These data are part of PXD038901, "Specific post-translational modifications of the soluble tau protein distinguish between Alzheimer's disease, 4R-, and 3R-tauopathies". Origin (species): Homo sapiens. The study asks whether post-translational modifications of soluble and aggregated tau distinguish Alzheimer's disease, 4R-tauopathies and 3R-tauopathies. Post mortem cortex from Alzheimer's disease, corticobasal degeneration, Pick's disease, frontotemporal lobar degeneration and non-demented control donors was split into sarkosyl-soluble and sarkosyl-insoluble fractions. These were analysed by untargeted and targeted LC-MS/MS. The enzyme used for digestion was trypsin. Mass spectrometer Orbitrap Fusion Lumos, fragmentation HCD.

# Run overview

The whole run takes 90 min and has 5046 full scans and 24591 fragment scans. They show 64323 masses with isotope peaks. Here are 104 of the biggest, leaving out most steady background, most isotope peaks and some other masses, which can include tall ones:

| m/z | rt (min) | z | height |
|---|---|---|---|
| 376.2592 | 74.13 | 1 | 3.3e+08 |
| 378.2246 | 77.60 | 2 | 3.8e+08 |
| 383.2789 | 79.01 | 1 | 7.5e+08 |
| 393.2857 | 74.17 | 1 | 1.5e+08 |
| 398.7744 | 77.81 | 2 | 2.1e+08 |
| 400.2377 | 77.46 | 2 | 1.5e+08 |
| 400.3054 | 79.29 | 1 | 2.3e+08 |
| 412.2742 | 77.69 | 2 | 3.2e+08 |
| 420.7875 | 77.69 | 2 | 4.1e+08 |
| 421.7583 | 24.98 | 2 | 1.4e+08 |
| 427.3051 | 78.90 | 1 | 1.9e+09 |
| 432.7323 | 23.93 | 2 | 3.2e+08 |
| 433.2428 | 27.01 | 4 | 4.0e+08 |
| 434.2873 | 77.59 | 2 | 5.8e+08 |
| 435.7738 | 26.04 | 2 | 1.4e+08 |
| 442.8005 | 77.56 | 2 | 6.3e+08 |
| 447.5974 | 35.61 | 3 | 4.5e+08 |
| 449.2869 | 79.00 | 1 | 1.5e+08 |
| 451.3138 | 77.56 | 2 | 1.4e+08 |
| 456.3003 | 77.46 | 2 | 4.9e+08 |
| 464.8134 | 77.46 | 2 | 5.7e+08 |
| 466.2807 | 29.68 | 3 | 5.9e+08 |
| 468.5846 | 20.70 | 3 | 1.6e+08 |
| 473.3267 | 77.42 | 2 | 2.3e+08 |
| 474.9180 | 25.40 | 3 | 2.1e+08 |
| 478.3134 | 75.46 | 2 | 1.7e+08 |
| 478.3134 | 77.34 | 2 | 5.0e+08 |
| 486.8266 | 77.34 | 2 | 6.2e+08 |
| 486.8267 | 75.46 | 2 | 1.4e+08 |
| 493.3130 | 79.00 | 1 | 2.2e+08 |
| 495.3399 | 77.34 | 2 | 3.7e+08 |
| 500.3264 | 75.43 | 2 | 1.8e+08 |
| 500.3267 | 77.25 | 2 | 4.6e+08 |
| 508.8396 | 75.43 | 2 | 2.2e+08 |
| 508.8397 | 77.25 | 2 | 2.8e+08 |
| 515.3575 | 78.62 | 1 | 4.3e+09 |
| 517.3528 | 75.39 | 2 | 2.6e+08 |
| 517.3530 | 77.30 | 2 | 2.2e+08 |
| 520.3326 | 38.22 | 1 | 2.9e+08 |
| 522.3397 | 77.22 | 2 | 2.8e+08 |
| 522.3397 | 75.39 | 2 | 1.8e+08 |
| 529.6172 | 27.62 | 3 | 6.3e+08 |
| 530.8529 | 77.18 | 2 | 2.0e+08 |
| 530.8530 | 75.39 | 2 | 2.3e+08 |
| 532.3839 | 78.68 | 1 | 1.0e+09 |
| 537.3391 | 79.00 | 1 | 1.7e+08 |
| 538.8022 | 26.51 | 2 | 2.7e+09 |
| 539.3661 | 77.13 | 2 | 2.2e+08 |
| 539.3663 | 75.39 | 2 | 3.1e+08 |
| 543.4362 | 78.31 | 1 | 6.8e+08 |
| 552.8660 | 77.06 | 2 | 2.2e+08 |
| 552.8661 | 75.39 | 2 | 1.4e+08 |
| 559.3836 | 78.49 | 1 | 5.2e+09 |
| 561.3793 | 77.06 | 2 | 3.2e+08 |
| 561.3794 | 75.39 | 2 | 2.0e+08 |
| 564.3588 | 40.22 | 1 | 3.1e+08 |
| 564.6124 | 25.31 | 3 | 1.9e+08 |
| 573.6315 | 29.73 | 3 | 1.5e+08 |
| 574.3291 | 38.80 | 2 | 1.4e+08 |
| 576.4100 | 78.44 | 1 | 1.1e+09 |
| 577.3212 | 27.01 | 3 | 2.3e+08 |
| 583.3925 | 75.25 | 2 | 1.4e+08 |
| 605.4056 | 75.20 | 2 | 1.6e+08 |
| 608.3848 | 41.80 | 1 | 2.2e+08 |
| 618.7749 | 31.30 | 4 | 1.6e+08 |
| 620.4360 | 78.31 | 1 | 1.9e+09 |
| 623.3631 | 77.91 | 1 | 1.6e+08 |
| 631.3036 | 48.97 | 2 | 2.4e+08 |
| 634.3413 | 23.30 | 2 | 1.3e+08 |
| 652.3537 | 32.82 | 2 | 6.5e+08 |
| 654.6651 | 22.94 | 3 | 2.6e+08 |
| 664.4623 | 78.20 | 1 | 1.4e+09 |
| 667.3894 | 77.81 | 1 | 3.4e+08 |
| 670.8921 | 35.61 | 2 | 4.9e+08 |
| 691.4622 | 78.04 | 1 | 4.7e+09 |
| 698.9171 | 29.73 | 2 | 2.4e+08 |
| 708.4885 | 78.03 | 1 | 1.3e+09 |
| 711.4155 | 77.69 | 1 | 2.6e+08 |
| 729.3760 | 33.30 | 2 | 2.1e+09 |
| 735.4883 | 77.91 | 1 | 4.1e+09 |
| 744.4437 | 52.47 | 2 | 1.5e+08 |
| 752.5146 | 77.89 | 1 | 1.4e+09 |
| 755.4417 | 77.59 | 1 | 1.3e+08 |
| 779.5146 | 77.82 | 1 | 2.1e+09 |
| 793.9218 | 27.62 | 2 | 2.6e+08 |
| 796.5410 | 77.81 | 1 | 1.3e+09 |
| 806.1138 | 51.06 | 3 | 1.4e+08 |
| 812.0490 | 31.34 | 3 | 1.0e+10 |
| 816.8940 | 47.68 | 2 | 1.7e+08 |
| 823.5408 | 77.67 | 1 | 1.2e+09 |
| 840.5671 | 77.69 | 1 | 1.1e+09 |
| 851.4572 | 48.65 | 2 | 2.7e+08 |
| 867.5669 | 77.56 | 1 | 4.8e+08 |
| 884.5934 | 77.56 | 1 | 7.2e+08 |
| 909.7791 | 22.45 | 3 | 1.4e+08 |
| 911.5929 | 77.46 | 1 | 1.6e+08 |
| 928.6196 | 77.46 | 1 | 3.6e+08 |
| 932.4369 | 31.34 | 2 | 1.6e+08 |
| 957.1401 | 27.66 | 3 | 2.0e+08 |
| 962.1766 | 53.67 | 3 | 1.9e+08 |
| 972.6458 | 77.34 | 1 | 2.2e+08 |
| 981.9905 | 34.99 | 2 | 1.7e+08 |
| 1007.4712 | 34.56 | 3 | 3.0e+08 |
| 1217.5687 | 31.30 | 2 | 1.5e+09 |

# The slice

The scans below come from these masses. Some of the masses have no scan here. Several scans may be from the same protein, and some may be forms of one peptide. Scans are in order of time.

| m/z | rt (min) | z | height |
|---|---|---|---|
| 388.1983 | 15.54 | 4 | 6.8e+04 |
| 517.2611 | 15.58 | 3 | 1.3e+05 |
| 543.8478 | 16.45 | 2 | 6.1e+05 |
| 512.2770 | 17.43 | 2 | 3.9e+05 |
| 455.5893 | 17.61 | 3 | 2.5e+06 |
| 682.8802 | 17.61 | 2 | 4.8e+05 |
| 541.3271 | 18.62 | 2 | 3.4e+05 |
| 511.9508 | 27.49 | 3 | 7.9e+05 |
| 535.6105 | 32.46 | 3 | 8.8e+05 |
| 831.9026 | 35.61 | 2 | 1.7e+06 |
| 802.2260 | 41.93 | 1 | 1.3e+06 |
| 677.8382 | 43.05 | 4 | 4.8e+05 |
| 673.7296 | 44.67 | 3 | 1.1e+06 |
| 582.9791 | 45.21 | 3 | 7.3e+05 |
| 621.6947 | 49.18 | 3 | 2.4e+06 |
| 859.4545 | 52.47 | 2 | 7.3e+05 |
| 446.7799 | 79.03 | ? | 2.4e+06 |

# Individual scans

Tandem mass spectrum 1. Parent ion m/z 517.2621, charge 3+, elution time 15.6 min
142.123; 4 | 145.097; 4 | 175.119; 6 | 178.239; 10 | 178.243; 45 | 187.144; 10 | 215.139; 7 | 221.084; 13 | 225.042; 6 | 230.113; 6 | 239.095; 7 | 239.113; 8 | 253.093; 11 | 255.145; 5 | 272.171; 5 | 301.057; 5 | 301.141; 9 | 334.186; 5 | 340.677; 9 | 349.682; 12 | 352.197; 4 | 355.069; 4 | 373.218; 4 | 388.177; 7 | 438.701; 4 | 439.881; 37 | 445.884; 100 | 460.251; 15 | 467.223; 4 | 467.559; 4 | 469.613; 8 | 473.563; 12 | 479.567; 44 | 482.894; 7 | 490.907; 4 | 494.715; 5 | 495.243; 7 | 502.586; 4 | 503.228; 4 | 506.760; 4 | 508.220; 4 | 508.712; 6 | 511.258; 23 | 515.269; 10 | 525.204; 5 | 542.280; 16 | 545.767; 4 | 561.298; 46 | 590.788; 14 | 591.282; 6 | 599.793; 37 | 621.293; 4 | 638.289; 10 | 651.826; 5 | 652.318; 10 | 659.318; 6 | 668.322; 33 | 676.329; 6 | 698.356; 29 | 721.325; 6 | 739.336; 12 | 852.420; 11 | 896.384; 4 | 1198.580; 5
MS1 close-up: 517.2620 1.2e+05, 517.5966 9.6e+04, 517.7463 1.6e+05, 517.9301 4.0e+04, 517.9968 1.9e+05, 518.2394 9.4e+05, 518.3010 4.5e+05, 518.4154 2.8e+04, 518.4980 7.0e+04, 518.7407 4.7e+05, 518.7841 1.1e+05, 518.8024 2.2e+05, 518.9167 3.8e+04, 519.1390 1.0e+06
Interpretation: LTHDASNIHTSTPR - secure, 99%
Protein: WD repeat-containing protein 47 (WDR47, O94967)
Annotation: y1 (175.119); y2 (272.171); y3 (373.218); y4 (460.251); y5 (561.298); y6 (698.356); y6(2+) (349.682); y9(2+) (506.760); y10(2+) (542.280); y11 (1198.580); y11(2+) (599.793); y12(2+) (668.322); y12(3+) (445.884); y13(3+) (479.567); b2 (215.139); b3 (352.197); b4 (467.223); b7 (739.336); b8 (852.420); b9(2+) (495.243); b10(2+) (545.767); y2-NH3 (255.145); y6-H2O(2+) (340.677); y11-H2O(2+) (590.788); y11-NH3(2+) (591.282); y12-H2O(2+) (659.318); b3-H2O (334.186); b7-H2O (721.325); a2 (187.144); parent-H2O(3+) (511.258); int TH (239.113); int HD (253.093)

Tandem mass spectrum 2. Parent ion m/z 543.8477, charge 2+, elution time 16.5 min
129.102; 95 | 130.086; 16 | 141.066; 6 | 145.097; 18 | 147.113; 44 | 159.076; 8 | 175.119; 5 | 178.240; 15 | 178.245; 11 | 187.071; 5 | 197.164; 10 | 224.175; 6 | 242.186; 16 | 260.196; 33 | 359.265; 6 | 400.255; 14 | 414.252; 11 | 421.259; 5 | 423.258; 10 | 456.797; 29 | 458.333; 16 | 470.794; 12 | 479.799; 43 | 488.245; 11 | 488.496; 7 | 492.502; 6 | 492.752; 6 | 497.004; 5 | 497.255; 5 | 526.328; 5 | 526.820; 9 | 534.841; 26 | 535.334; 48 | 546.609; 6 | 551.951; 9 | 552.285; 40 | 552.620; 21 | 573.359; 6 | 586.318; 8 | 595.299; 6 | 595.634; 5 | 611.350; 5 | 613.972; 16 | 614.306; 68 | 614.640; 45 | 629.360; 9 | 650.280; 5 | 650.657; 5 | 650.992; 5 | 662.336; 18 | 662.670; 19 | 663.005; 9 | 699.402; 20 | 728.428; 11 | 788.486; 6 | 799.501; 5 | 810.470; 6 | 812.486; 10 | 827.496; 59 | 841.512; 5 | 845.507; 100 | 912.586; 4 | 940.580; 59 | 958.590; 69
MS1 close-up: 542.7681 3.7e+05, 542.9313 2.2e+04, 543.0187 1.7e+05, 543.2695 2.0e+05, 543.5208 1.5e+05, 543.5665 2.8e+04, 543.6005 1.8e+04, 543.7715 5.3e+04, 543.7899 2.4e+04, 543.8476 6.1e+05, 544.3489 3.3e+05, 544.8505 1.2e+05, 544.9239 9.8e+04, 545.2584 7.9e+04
Interpretation: KLGSKDVVIK - secure, 99%
Protein: Succinate--CoA ligase [ADP-forming] subunit beta, mitochondrial (SUCLA2, Q9P2R7)
Annotation: y1 (147.113); y2 (260.196); y3 (359.265); y4 (458.333); y5 (573.359); y7 (788.486); y8 (845.507); y8(2+) (423.258); y9 (958.590); y9(2+) (479.799); b2 (242.186); b6 (629.360); b7 (728.428); b8 (827.496); b8(2+) (414.252); b9 (940.580); b9(2+) (470.794); y1-H2O (129.102); y1-NH3 (130.086); b2-H2O (224.175); b6-H2O (611.350); b8-NH3 (810.470); a8 (799.501); a9 (912.586); parent-H2O(2+) (534.841); parent-NH3(2+) (535.334)

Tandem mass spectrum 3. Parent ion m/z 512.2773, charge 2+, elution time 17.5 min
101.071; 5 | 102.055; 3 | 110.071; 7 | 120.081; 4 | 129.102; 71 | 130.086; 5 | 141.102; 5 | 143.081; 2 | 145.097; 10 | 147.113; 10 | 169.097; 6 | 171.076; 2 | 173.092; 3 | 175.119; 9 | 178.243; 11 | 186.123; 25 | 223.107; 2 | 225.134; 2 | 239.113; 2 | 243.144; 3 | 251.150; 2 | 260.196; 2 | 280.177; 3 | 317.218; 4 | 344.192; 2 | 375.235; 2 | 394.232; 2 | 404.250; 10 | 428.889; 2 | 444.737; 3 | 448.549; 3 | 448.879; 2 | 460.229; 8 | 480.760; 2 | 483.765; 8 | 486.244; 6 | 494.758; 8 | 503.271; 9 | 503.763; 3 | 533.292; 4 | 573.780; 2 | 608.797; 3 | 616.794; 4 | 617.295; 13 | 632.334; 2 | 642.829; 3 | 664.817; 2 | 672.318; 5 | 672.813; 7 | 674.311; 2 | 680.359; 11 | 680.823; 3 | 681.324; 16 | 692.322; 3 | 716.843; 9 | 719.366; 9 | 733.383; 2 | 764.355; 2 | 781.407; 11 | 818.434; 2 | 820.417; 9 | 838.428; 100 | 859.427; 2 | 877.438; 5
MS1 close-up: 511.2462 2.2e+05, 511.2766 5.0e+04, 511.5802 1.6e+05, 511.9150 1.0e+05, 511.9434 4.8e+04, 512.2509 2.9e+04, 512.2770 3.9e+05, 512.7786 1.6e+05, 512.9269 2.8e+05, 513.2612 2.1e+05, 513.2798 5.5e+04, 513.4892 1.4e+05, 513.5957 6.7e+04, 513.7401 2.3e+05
Interpretation: GKGTFESGLK - secure, 99%
Protein: Succinate--CoA ligase [ADP-forming] subunit beta, mitochondrial (SUCLA2, Q9P2R7)
Annotation: y1 (147.113); y2 (260.196); y3 (317.218); y4 (404.250); y5 (533.292); y6 (680.359); y7 (781.407); y8 (838.428); y9(2+) (483.765); b2 (186.123); b3 (243.144); b4 (344.192); b8 (764.355); b9 (877.438); y1-H2O (129.102); y1-NH3 (130.086); y8-H2O (820.417); b2-NH3 (169.097); b3-H2O (225.134); b9-H2O (859.427); parent-H2O(2+) (503.271); parent-NH3(2+) (503.763); imm E (102.055); imm F (120.081)

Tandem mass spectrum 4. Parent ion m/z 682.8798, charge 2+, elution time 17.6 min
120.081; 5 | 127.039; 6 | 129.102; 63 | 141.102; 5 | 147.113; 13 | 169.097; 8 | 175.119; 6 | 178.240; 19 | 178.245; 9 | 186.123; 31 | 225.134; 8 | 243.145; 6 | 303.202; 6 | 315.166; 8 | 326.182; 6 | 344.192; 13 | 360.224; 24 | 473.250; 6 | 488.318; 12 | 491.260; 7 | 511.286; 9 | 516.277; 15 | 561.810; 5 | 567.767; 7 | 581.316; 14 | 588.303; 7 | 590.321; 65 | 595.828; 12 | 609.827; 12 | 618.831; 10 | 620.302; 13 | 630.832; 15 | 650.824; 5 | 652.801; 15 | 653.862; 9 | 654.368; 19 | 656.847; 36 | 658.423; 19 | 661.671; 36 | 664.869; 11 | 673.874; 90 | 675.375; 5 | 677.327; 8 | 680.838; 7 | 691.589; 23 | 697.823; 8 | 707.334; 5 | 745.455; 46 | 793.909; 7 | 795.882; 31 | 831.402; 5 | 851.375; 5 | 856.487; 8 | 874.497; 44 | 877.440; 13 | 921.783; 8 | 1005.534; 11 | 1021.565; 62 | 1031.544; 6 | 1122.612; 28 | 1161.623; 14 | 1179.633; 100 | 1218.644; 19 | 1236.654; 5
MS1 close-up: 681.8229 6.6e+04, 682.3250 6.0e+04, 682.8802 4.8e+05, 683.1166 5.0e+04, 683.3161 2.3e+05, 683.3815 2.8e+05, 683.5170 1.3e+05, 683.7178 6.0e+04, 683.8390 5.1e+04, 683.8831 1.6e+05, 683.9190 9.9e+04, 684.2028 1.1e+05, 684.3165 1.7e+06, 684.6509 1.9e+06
Relative to scan 3, this peptide measures about 341.21 Da heavier. The peaks in common include scan 3's b2, b3, b4, b9 and y1. Shifted by that mass: that scan's y3 to 658.423 (y7 here), y4 to 745.455 (y8 here), y5 to 874.497 (y9 here), y6 to 1021.565 (y10 here), y7 to 1122.612 (y11 here).
Interpretation: GKGTFESGLKGGVK - secure, 99%
Protein: Succinate--CoA ligase [ADP-forming] subunit beta, mitochondrial (SUCLA2, Q9P2R7)
Annotation: y1 (147.113); y3 (303.202); y4 (360.224); y5 (488.318); y7 (658.423); y8 (745.455); y9 (874.497); y10 (1021.565); y10(2+) (511.286); y11 (1122.612); y11(2+) (561.810); y12 (1179.633); y12(2+) (590.321); y13(2+) (654.368); b2 (186.123); b3 (243.145); b4 (344.192); b5 (491.260); b6 (620.302); b7 (707.334); b9 (877.440); b10 (1005.534); b13 (1218.644); b13(2+) (609.827); y1-H2O (129.102); y9-H2O (856.487); y12-H2O (1161.623); y12-H2O(2+) (581.316); b2-NH3 (169.097); b3-H2O (225.134); b4-H2O (326.182); b5-H2O (473.250); parent-H2O(2+) (673.874); imm F (120.081)

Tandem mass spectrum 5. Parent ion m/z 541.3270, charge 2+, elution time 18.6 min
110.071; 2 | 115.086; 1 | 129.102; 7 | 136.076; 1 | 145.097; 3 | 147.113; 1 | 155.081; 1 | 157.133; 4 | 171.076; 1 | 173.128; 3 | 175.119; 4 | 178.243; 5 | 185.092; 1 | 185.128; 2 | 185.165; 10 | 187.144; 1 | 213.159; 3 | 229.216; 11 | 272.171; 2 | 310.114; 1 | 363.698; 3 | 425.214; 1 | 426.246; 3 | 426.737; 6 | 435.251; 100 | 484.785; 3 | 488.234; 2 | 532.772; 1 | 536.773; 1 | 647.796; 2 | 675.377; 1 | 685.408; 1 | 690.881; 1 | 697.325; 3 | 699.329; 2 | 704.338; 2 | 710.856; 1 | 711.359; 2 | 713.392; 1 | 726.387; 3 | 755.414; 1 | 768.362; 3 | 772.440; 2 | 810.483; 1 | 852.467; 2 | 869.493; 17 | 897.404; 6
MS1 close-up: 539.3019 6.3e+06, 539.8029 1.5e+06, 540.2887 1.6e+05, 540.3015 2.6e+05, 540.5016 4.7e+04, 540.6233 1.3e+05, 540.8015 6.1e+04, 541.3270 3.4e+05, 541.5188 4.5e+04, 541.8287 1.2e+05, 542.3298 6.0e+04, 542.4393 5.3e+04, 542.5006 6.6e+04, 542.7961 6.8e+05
Interpretation: LVPSASVRPR - secure, 99%
Protein: Alanine--tRNA ligase, mitochondrial (AARS2, Q5JTZ9)
Annotation: y1 (175.119); y2 (272.171); y6 (685.408); y7 (772.440); y8 (869.493); y8(2+) (435.251); y9(2+) (484.785); b2 (213.159); b8 (810.483); y7-NH3 (755.414); y8-NH3 (852.467); y8-H2O(2+) (426.246); y8-NH3(2+) (426.737); a2 (185.165); int PS (185.092)

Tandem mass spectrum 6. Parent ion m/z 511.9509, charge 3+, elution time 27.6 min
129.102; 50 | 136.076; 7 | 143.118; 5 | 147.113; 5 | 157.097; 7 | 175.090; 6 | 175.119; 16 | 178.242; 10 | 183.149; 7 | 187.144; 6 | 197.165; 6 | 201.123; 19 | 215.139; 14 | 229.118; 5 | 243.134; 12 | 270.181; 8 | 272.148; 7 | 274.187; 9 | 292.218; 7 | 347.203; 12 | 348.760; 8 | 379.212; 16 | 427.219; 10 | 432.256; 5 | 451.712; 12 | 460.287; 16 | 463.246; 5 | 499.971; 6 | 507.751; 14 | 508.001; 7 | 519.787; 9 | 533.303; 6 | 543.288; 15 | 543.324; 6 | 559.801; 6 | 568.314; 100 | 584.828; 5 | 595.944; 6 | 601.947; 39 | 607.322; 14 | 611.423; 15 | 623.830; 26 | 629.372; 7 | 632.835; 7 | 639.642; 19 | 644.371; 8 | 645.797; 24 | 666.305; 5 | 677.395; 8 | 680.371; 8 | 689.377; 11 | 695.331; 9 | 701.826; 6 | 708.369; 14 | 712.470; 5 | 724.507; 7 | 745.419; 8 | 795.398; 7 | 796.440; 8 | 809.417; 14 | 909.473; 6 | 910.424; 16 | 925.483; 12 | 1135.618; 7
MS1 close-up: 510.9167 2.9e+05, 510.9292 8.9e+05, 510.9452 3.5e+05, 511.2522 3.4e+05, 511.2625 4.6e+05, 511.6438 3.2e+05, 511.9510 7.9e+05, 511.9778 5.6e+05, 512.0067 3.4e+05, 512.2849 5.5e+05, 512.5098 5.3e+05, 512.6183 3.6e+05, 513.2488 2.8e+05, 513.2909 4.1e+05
Interpretation: GVLEPLENLHKER - secure, 99%
Protein: Protein TANC2 (TANC2, Q9HCD6)
Annotation: y1 (175.119); y3 (432.256); y6 (796.440); y7 (925.483); y7(2+) (463.246); y8(2+) (519.787); y9 (1135.618); y9(2+) (568.314); y10(2+) (632.835); y11(2+) (689.377); b2 (157.097); b3 (270.181); b12(2+) (680.371); y9-NH3(2+) (559.801); y10-H2O(2+) (623.830); b10-NH3(2+) (543.288); a2 (129.102); int LE-CO (215.139); int LE (243.134)

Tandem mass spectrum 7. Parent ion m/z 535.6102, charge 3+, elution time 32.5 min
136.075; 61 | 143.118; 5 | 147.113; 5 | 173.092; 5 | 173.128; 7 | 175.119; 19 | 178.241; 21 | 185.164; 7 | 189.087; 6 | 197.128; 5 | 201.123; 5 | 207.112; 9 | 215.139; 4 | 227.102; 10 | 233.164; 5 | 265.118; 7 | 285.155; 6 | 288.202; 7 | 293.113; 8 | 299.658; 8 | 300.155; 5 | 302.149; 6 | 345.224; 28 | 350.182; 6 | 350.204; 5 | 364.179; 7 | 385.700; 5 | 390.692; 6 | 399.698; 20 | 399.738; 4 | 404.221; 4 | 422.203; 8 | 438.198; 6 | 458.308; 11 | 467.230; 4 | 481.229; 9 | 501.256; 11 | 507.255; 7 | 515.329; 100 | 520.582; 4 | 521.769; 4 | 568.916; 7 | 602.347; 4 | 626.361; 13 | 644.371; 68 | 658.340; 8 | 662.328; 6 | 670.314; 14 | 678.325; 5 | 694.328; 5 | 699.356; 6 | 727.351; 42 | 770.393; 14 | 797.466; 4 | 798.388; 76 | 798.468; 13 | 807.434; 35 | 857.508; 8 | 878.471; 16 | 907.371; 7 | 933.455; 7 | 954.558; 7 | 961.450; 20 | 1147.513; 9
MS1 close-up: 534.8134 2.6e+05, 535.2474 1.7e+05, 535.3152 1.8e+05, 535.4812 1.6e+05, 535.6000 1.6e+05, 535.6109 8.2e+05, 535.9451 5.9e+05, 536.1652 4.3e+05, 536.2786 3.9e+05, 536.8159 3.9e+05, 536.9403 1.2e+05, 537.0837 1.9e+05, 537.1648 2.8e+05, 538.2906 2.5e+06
Interpretation: WRGTPEAYEGLGIR - secure, 99%
Protein: Dual specificity protein phosphatase 26 (DUSP26, Q9BV47)
Annotation: y1 (175.119); y2 (288.202); y3 (345.224); y4 (458.308); y5 (515.329); y6 (644.371); y7 (807.434); y7(2+) (404.221); y8 (878.471); b4 (501.256); b5(2+) (299.658); b6 (727.351); b6(2+) (364.179); b7 (798.388); b7(2+) (399.698); b8 (961.450); b8(2+) (481.229); b10 (1147.513); y6-H2O (626.361); b7-H2O(2+) (390.692); a6 (699.356); a7 (770.393); a8 (933.455); int PE (227.102); int YE-CO (265.118); int YE (293.113); int EGL (300.155); imm Y (136.075)

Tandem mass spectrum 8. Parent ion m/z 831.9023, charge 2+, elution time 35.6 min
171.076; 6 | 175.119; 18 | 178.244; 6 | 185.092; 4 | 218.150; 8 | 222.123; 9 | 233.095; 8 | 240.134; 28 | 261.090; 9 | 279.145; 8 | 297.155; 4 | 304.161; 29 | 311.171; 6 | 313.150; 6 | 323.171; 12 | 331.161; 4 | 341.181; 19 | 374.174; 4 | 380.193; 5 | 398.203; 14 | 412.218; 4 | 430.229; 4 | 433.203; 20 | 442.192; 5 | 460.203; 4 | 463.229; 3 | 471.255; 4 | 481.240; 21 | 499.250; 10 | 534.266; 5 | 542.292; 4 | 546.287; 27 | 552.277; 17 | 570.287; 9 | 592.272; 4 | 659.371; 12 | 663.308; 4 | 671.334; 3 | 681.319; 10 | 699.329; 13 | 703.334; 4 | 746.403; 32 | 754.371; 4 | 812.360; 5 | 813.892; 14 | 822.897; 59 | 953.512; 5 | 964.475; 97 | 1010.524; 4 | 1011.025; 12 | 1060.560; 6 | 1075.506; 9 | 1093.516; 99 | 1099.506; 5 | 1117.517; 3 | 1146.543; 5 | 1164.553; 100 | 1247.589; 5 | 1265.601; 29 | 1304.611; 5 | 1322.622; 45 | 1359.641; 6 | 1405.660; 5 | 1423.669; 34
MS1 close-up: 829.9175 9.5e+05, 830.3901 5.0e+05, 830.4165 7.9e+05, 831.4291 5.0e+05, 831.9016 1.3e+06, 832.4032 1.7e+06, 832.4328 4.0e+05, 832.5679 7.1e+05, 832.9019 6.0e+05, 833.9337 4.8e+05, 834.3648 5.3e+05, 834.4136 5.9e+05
Interpretation: unassigned

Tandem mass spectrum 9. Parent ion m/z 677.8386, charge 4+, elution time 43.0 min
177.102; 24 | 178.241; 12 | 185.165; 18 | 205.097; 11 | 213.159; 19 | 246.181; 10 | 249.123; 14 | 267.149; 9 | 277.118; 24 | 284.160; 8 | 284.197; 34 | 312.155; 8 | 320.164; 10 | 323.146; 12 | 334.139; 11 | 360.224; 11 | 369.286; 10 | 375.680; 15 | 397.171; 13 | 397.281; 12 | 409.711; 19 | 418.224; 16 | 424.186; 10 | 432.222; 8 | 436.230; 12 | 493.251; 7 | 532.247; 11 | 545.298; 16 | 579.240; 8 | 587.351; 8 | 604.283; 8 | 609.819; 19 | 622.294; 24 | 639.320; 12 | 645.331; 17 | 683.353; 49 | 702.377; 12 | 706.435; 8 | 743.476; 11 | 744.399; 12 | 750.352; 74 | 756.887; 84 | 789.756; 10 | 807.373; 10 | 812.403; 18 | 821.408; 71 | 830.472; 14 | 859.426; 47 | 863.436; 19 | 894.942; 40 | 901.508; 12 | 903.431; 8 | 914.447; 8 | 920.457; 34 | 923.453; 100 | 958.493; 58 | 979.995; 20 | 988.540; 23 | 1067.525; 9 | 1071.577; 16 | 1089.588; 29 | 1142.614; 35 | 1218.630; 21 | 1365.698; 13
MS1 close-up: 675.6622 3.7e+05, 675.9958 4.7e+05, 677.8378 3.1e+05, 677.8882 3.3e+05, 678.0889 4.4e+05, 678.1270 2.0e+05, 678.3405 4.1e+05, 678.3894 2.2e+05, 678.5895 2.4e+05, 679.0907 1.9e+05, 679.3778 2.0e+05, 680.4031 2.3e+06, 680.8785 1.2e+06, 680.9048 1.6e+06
Interpretation: GQHLGEQLGFEFFETSAKDNINVK - secure, 99%
Protein: Ras-related protein Rab-3C (RAB3C, Q96E17)
Annotation: y2 (246.181); y3 (360.224); y5 (587.351); y6 (702.377); y7 (830.472); y8 (901.508); y9 (988.540); y10 (1089.588); y10(2+) (545.298); y11 (1218.630); y11(2+) (609.819); y12 (1365.698); y12(2+) (683.353); y13(2+) (756.887); y14(2+) (821.408); y15(2+) (894.942); y16(2+) (923.453); y17(2+) (979.995); b3 (323.146); b4 (436.230); b5 (493.251); b6 (622.294); b7 (750.352); b7(2+) (375.680); b8 (863.436); b8(2+) (432.222); b9 (920.457); b10 (1067.525); y10-H2O (1071.577); y14-H2O(2+) (812.403); y16-H2O(2+) (914.447); b6-H2O (604.283); b9-NH3 (903.431); int GF-CO (177.102); int GF (205.097); int FE-CO (249.123); int FE (277.118); int GFE (334.139); int FEF (424.186)

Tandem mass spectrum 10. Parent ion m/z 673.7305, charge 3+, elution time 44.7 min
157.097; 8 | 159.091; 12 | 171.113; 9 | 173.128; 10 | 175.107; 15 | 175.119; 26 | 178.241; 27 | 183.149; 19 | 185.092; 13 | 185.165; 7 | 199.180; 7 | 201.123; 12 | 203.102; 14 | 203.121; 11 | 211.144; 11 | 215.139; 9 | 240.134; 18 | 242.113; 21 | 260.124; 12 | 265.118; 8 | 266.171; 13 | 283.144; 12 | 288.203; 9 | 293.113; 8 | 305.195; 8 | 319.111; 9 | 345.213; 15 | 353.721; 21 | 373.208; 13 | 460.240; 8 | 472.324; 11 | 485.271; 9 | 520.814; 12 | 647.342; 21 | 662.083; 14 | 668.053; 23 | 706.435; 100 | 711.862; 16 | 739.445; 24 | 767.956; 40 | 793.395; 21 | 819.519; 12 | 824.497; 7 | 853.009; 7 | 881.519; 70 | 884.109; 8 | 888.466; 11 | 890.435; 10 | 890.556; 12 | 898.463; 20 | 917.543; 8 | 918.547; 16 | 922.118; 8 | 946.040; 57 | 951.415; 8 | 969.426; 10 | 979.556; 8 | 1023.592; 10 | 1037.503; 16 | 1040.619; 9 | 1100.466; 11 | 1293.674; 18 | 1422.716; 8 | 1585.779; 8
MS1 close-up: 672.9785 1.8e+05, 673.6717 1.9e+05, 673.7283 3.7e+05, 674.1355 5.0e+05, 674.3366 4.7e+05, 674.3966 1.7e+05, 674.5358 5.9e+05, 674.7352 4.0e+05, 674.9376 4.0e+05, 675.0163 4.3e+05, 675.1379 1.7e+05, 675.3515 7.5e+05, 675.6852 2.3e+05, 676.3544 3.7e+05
Interpretation: KEGGLGPLNIPLLADVTRR - secure, 99%
Protein: Peroxiredoxin-2 (PRDX2, P32119)
Annotation: y1 (175.119); y4(2+) (266.171); y9 (1040.619); y9(2+) (520.814); y13(2+) (739.445); y14(2+) (767.956); y15(2+) (824.497); y16(2+) (853.009); y17(2+) (881.519); y18(2+) (946.040); b5 (485.271); b10 (979.556); y9-NH3 (1023.592); b2-H2O (240.134); parent-NH3(3+) (668.053)

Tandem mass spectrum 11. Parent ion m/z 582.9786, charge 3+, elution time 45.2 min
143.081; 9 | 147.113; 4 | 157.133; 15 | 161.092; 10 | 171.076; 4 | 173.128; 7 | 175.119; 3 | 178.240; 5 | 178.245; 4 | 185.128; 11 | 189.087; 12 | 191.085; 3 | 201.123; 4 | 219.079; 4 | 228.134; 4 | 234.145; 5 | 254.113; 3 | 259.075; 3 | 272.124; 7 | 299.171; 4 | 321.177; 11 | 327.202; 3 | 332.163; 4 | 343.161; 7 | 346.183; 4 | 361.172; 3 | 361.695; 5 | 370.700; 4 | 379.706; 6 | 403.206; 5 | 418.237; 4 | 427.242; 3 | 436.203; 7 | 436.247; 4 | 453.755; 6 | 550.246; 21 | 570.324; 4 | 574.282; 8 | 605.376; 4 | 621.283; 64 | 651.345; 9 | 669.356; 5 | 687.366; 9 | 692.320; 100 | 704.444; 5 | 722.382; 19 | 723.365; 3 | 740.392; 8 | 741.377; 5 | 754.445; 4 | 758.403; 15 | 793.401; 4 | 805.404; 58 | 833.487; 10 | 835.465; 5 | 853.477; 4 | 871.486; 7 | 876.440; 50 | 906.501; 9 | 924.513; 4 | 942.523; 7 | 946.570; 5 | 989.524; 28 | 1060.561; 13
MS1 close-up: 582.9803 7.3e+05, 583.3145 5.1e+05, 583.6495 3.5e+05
Interpretation: STTAVNLALALAANDSSK - secure, 99%
Protein: Iron-sulfur cluster transfer protein NUBPL (NUBPL, Q8TB37)
Annotation: y1 (147.113); y2 (234.145); y3 (321.177); y3(2+) (161.092); y4 (436.203); y5 (550.246); y6 (621.283); y7 (692.320); y8 (805.404); y8(2+) (403.206); y9 (876.440); y10 (989.524); y11 (1060.561); b2 (189.087); b4 (361.172); b6 (574.282); b7 (687.366); b8 (758.403); b9 (871.486); b10 (942.523); b2-H2O (171.076); b3-H2O (272.124); b4-H2O (343.161); b7-H2O (669.356); b8-H2O (740.392); b8-NH3 (741.377); b9-H2O (853.477); b10-H2O (924.513); int AA (143.081); int LA-CO (157.133); int LA (185.128); int NL (228.134); int NLA (299.171); int VNL (327.202)

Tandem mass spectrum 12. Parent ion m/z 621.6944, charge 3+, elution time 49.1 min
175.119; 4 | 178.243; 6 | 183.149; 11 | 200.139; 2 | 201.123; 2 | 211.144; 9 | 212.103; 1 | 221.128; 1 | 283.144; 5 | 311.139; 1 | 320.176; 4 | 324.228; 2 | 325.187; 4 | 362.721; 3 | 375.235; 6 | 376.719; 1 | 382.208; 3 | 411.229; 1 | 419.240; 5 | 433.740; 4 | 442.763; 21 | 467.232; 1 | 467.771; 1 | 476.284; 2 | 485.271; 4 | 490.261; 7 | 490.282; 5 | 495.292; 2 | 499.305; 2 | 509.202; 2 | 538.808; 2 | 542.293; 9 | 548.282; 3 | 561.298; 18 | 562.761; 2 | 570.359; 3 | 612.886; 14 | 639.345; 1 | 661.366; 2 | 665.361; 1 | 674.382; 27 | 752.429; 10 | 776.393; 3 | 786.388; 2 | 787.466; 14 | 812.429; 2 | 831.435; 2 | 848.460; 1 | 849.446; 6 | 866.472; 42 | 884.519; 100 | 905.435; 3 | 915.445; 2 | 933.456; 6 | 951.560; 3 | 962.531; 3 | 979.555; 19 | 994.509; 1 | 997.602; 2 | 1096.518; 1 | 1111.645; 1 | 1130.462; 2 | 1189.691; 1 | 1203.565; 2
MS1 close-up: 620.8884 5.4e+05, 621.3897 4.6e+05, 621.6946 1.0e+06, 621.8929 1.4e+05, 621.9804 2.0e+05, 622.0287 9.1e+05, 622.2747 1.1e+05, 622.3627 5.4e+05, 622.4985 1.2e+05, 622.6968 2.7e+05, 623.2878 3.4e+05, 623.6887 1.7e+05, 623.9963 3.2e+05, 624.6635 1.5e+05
Against scan 10, this peptide measures about 156.11 Da lighter. Shared peaks include scan 10's b5, b10 and y1. Shifted by that mass, divided by the ion's charge: that scan's y9 to 884.519 (y8 here), y9(2+) to 442.763 (y8(2+) here).
Interpretation: KEGGLGPLNIPLLADVTR - secure, 99%
Protein: Peroxiredoxin-2 (PRDX2, P32119)
Annotation: y1 (175.119); y3 (375.235); y4 (490.261); y5 (561.298); y6 (674.382); y7 (787.466); y8 (884.519); y8(2+) (442.763); y9 (997.602); y9(2+) (499.305); y10 (1111.645); b5 (485.271); b6 (542.293); b7 (639.345); b7(2+) (320.176); b8 (752.429); b8(2+) (376.719); b9 (866.472); b9(2+) (433.740); b10 (979.555); b10(2+) (490.282); b11(2+) (538.808); b12 (1189.691); b9-H2O (848.460); b9-NH3 (849.446); b10-NH3 (962.531); a10 (951.560); int PL-CO (183.149); int VT (201.123); int PL (211.144); int IPL (324.228); int PLN (325.187); int GPLN (382.208)

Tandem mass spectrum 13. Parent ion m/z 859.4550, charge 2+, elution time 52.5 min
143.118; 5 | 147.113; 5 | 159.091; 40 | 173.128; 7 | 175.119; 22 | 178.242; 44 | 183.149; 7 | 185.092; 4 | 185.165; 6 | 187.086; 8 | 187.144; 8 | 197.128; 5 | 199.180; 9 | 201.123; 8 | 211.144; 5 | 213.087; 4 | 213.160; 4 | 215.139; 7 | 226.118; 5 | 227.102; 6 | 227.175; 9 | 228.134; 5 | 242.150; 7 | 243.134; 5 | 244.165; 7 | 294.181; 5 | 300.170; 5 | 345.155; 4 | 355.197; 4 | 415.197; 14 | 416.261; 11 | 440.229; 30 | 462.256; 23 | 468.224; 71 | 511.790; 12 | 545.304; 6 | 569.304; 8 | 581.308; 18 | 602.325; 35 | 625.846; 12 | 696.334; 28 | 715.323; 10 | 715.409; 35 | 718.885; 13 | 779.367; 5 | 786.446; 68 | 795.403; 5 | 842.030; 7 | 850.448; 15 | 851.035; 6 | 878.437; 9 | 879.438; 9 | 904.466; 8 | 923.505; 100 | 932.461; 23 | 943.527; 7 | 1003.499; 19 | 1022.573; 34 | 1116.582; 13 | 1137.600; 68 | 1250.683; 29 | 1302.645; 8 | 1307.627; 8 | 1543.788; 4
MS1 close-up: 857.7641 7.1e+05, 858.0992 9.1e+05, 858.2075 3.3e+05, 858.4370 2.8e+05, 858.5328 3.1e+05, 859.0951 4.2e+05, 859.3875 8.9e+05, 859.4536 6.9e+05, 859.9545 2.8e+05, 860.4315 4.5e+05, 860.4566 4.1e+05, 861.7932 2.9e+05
Interpretation: (-17.03)-QGLWLDVHALGELQR - secure, 99%
Protein: Alanine--tRNA ligase, mitochondrial (AARS2, Q5JTZ9)
Annotation: y1 (175.119); y3 (416.261); y4 (545.304); y5 (602.325); y6 (715.409); y7 (786.446); y8 (923.505); y8(2+) (462.256); y9 (1022.573); y9(2+) (511.790); y10 (1137.600); y10(2+) (569.304); y11 (1250.683); y11(2+) (625.846); y12(2+) (718.885); b4 (468.224); b5 (581.308); b6 (696.334); b7 (795.403); b8 (932.461); b9 (1003.499); b10 (1116.582); b12 (1302.645); b14 (1543.788); a4 (440.229); a8 (904.466); parent-H2O(2+) (850.448); int EL-CO (215.139); int LQ (242.150); int EL (243.134); int LW (300.170); int WLD (415.197); imm W (159.091)

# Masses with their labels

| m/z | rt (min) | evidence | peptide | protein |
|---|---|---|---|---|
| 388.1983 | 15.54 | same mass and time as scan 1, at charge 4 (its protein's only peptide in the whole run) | LTHDASNIHTSTPR | WDR47 (rests on one peptide) |
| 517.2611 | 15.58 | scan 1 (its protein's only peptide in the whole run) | LTHDASNIHTSTPR | WDR47 (rests on one peptide) |
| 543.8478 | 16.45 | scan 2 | KLGSKDVVIK | SUCLA2 |
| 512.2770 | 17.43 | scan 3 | GKGTFESGLK | SUCLA2 |
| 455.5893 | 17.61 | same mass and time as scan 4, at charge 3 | GKGTFESGLKGGVK | SUCLA2 |
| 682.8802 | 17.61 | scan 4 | GKGTFESGLKGGVK | SUCLA2 |
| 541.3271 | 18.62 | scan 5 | LVPSASVRPR | AARS2 |
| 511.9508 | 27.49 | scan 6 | GVLEPLENLHKER | TANC2 |
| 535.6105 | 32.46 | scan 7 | WRGTPEAYEGLGIR | DUSP26 |
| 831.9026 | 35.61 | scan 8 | not assigned | - |
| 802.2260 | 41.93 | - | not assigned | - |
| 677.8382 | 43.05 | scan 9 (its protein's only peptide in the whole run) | GQHLGEQLGFEFFETSAKDNINVK | RAB3C (rests on one peptide) |
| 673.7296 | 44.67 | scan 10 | KEGGLGPLNIPLLADVTRR | PRDX2 |
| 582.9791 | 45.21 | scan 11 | STTAVNLALALAANDSSK | NUBPL |
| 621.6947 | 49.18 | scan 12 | KEGGLGPLNIPLLADVTR | PRDX2 |
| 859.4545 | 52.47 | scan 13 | (-17.03)-QGLWLDVHALGELQR | AARS2 |
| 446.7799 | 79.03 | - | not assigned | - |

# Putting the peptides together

- Scans 2, 3 and 4: 3 peptides of Succinate--CoA ligase [ADP-forming] subunit beta, mitochondrial (SUCLA2, Q9P2R7). These scans cover residues 89-98 and 107-120 of its 463 residues.
- Scans 5 and 13: 2 peptides of Alanine--tRNA ligase, mitochondrial (AARS2, Q5JTZ9). These scans cover residues 58-67 and 490-504 of its 985 residues.
- Scans 10 and 12: 2 peptides of Peroxiredoxin-2 (PRDX2, P32119). These scans cover residues 92-110 of its 198 residues.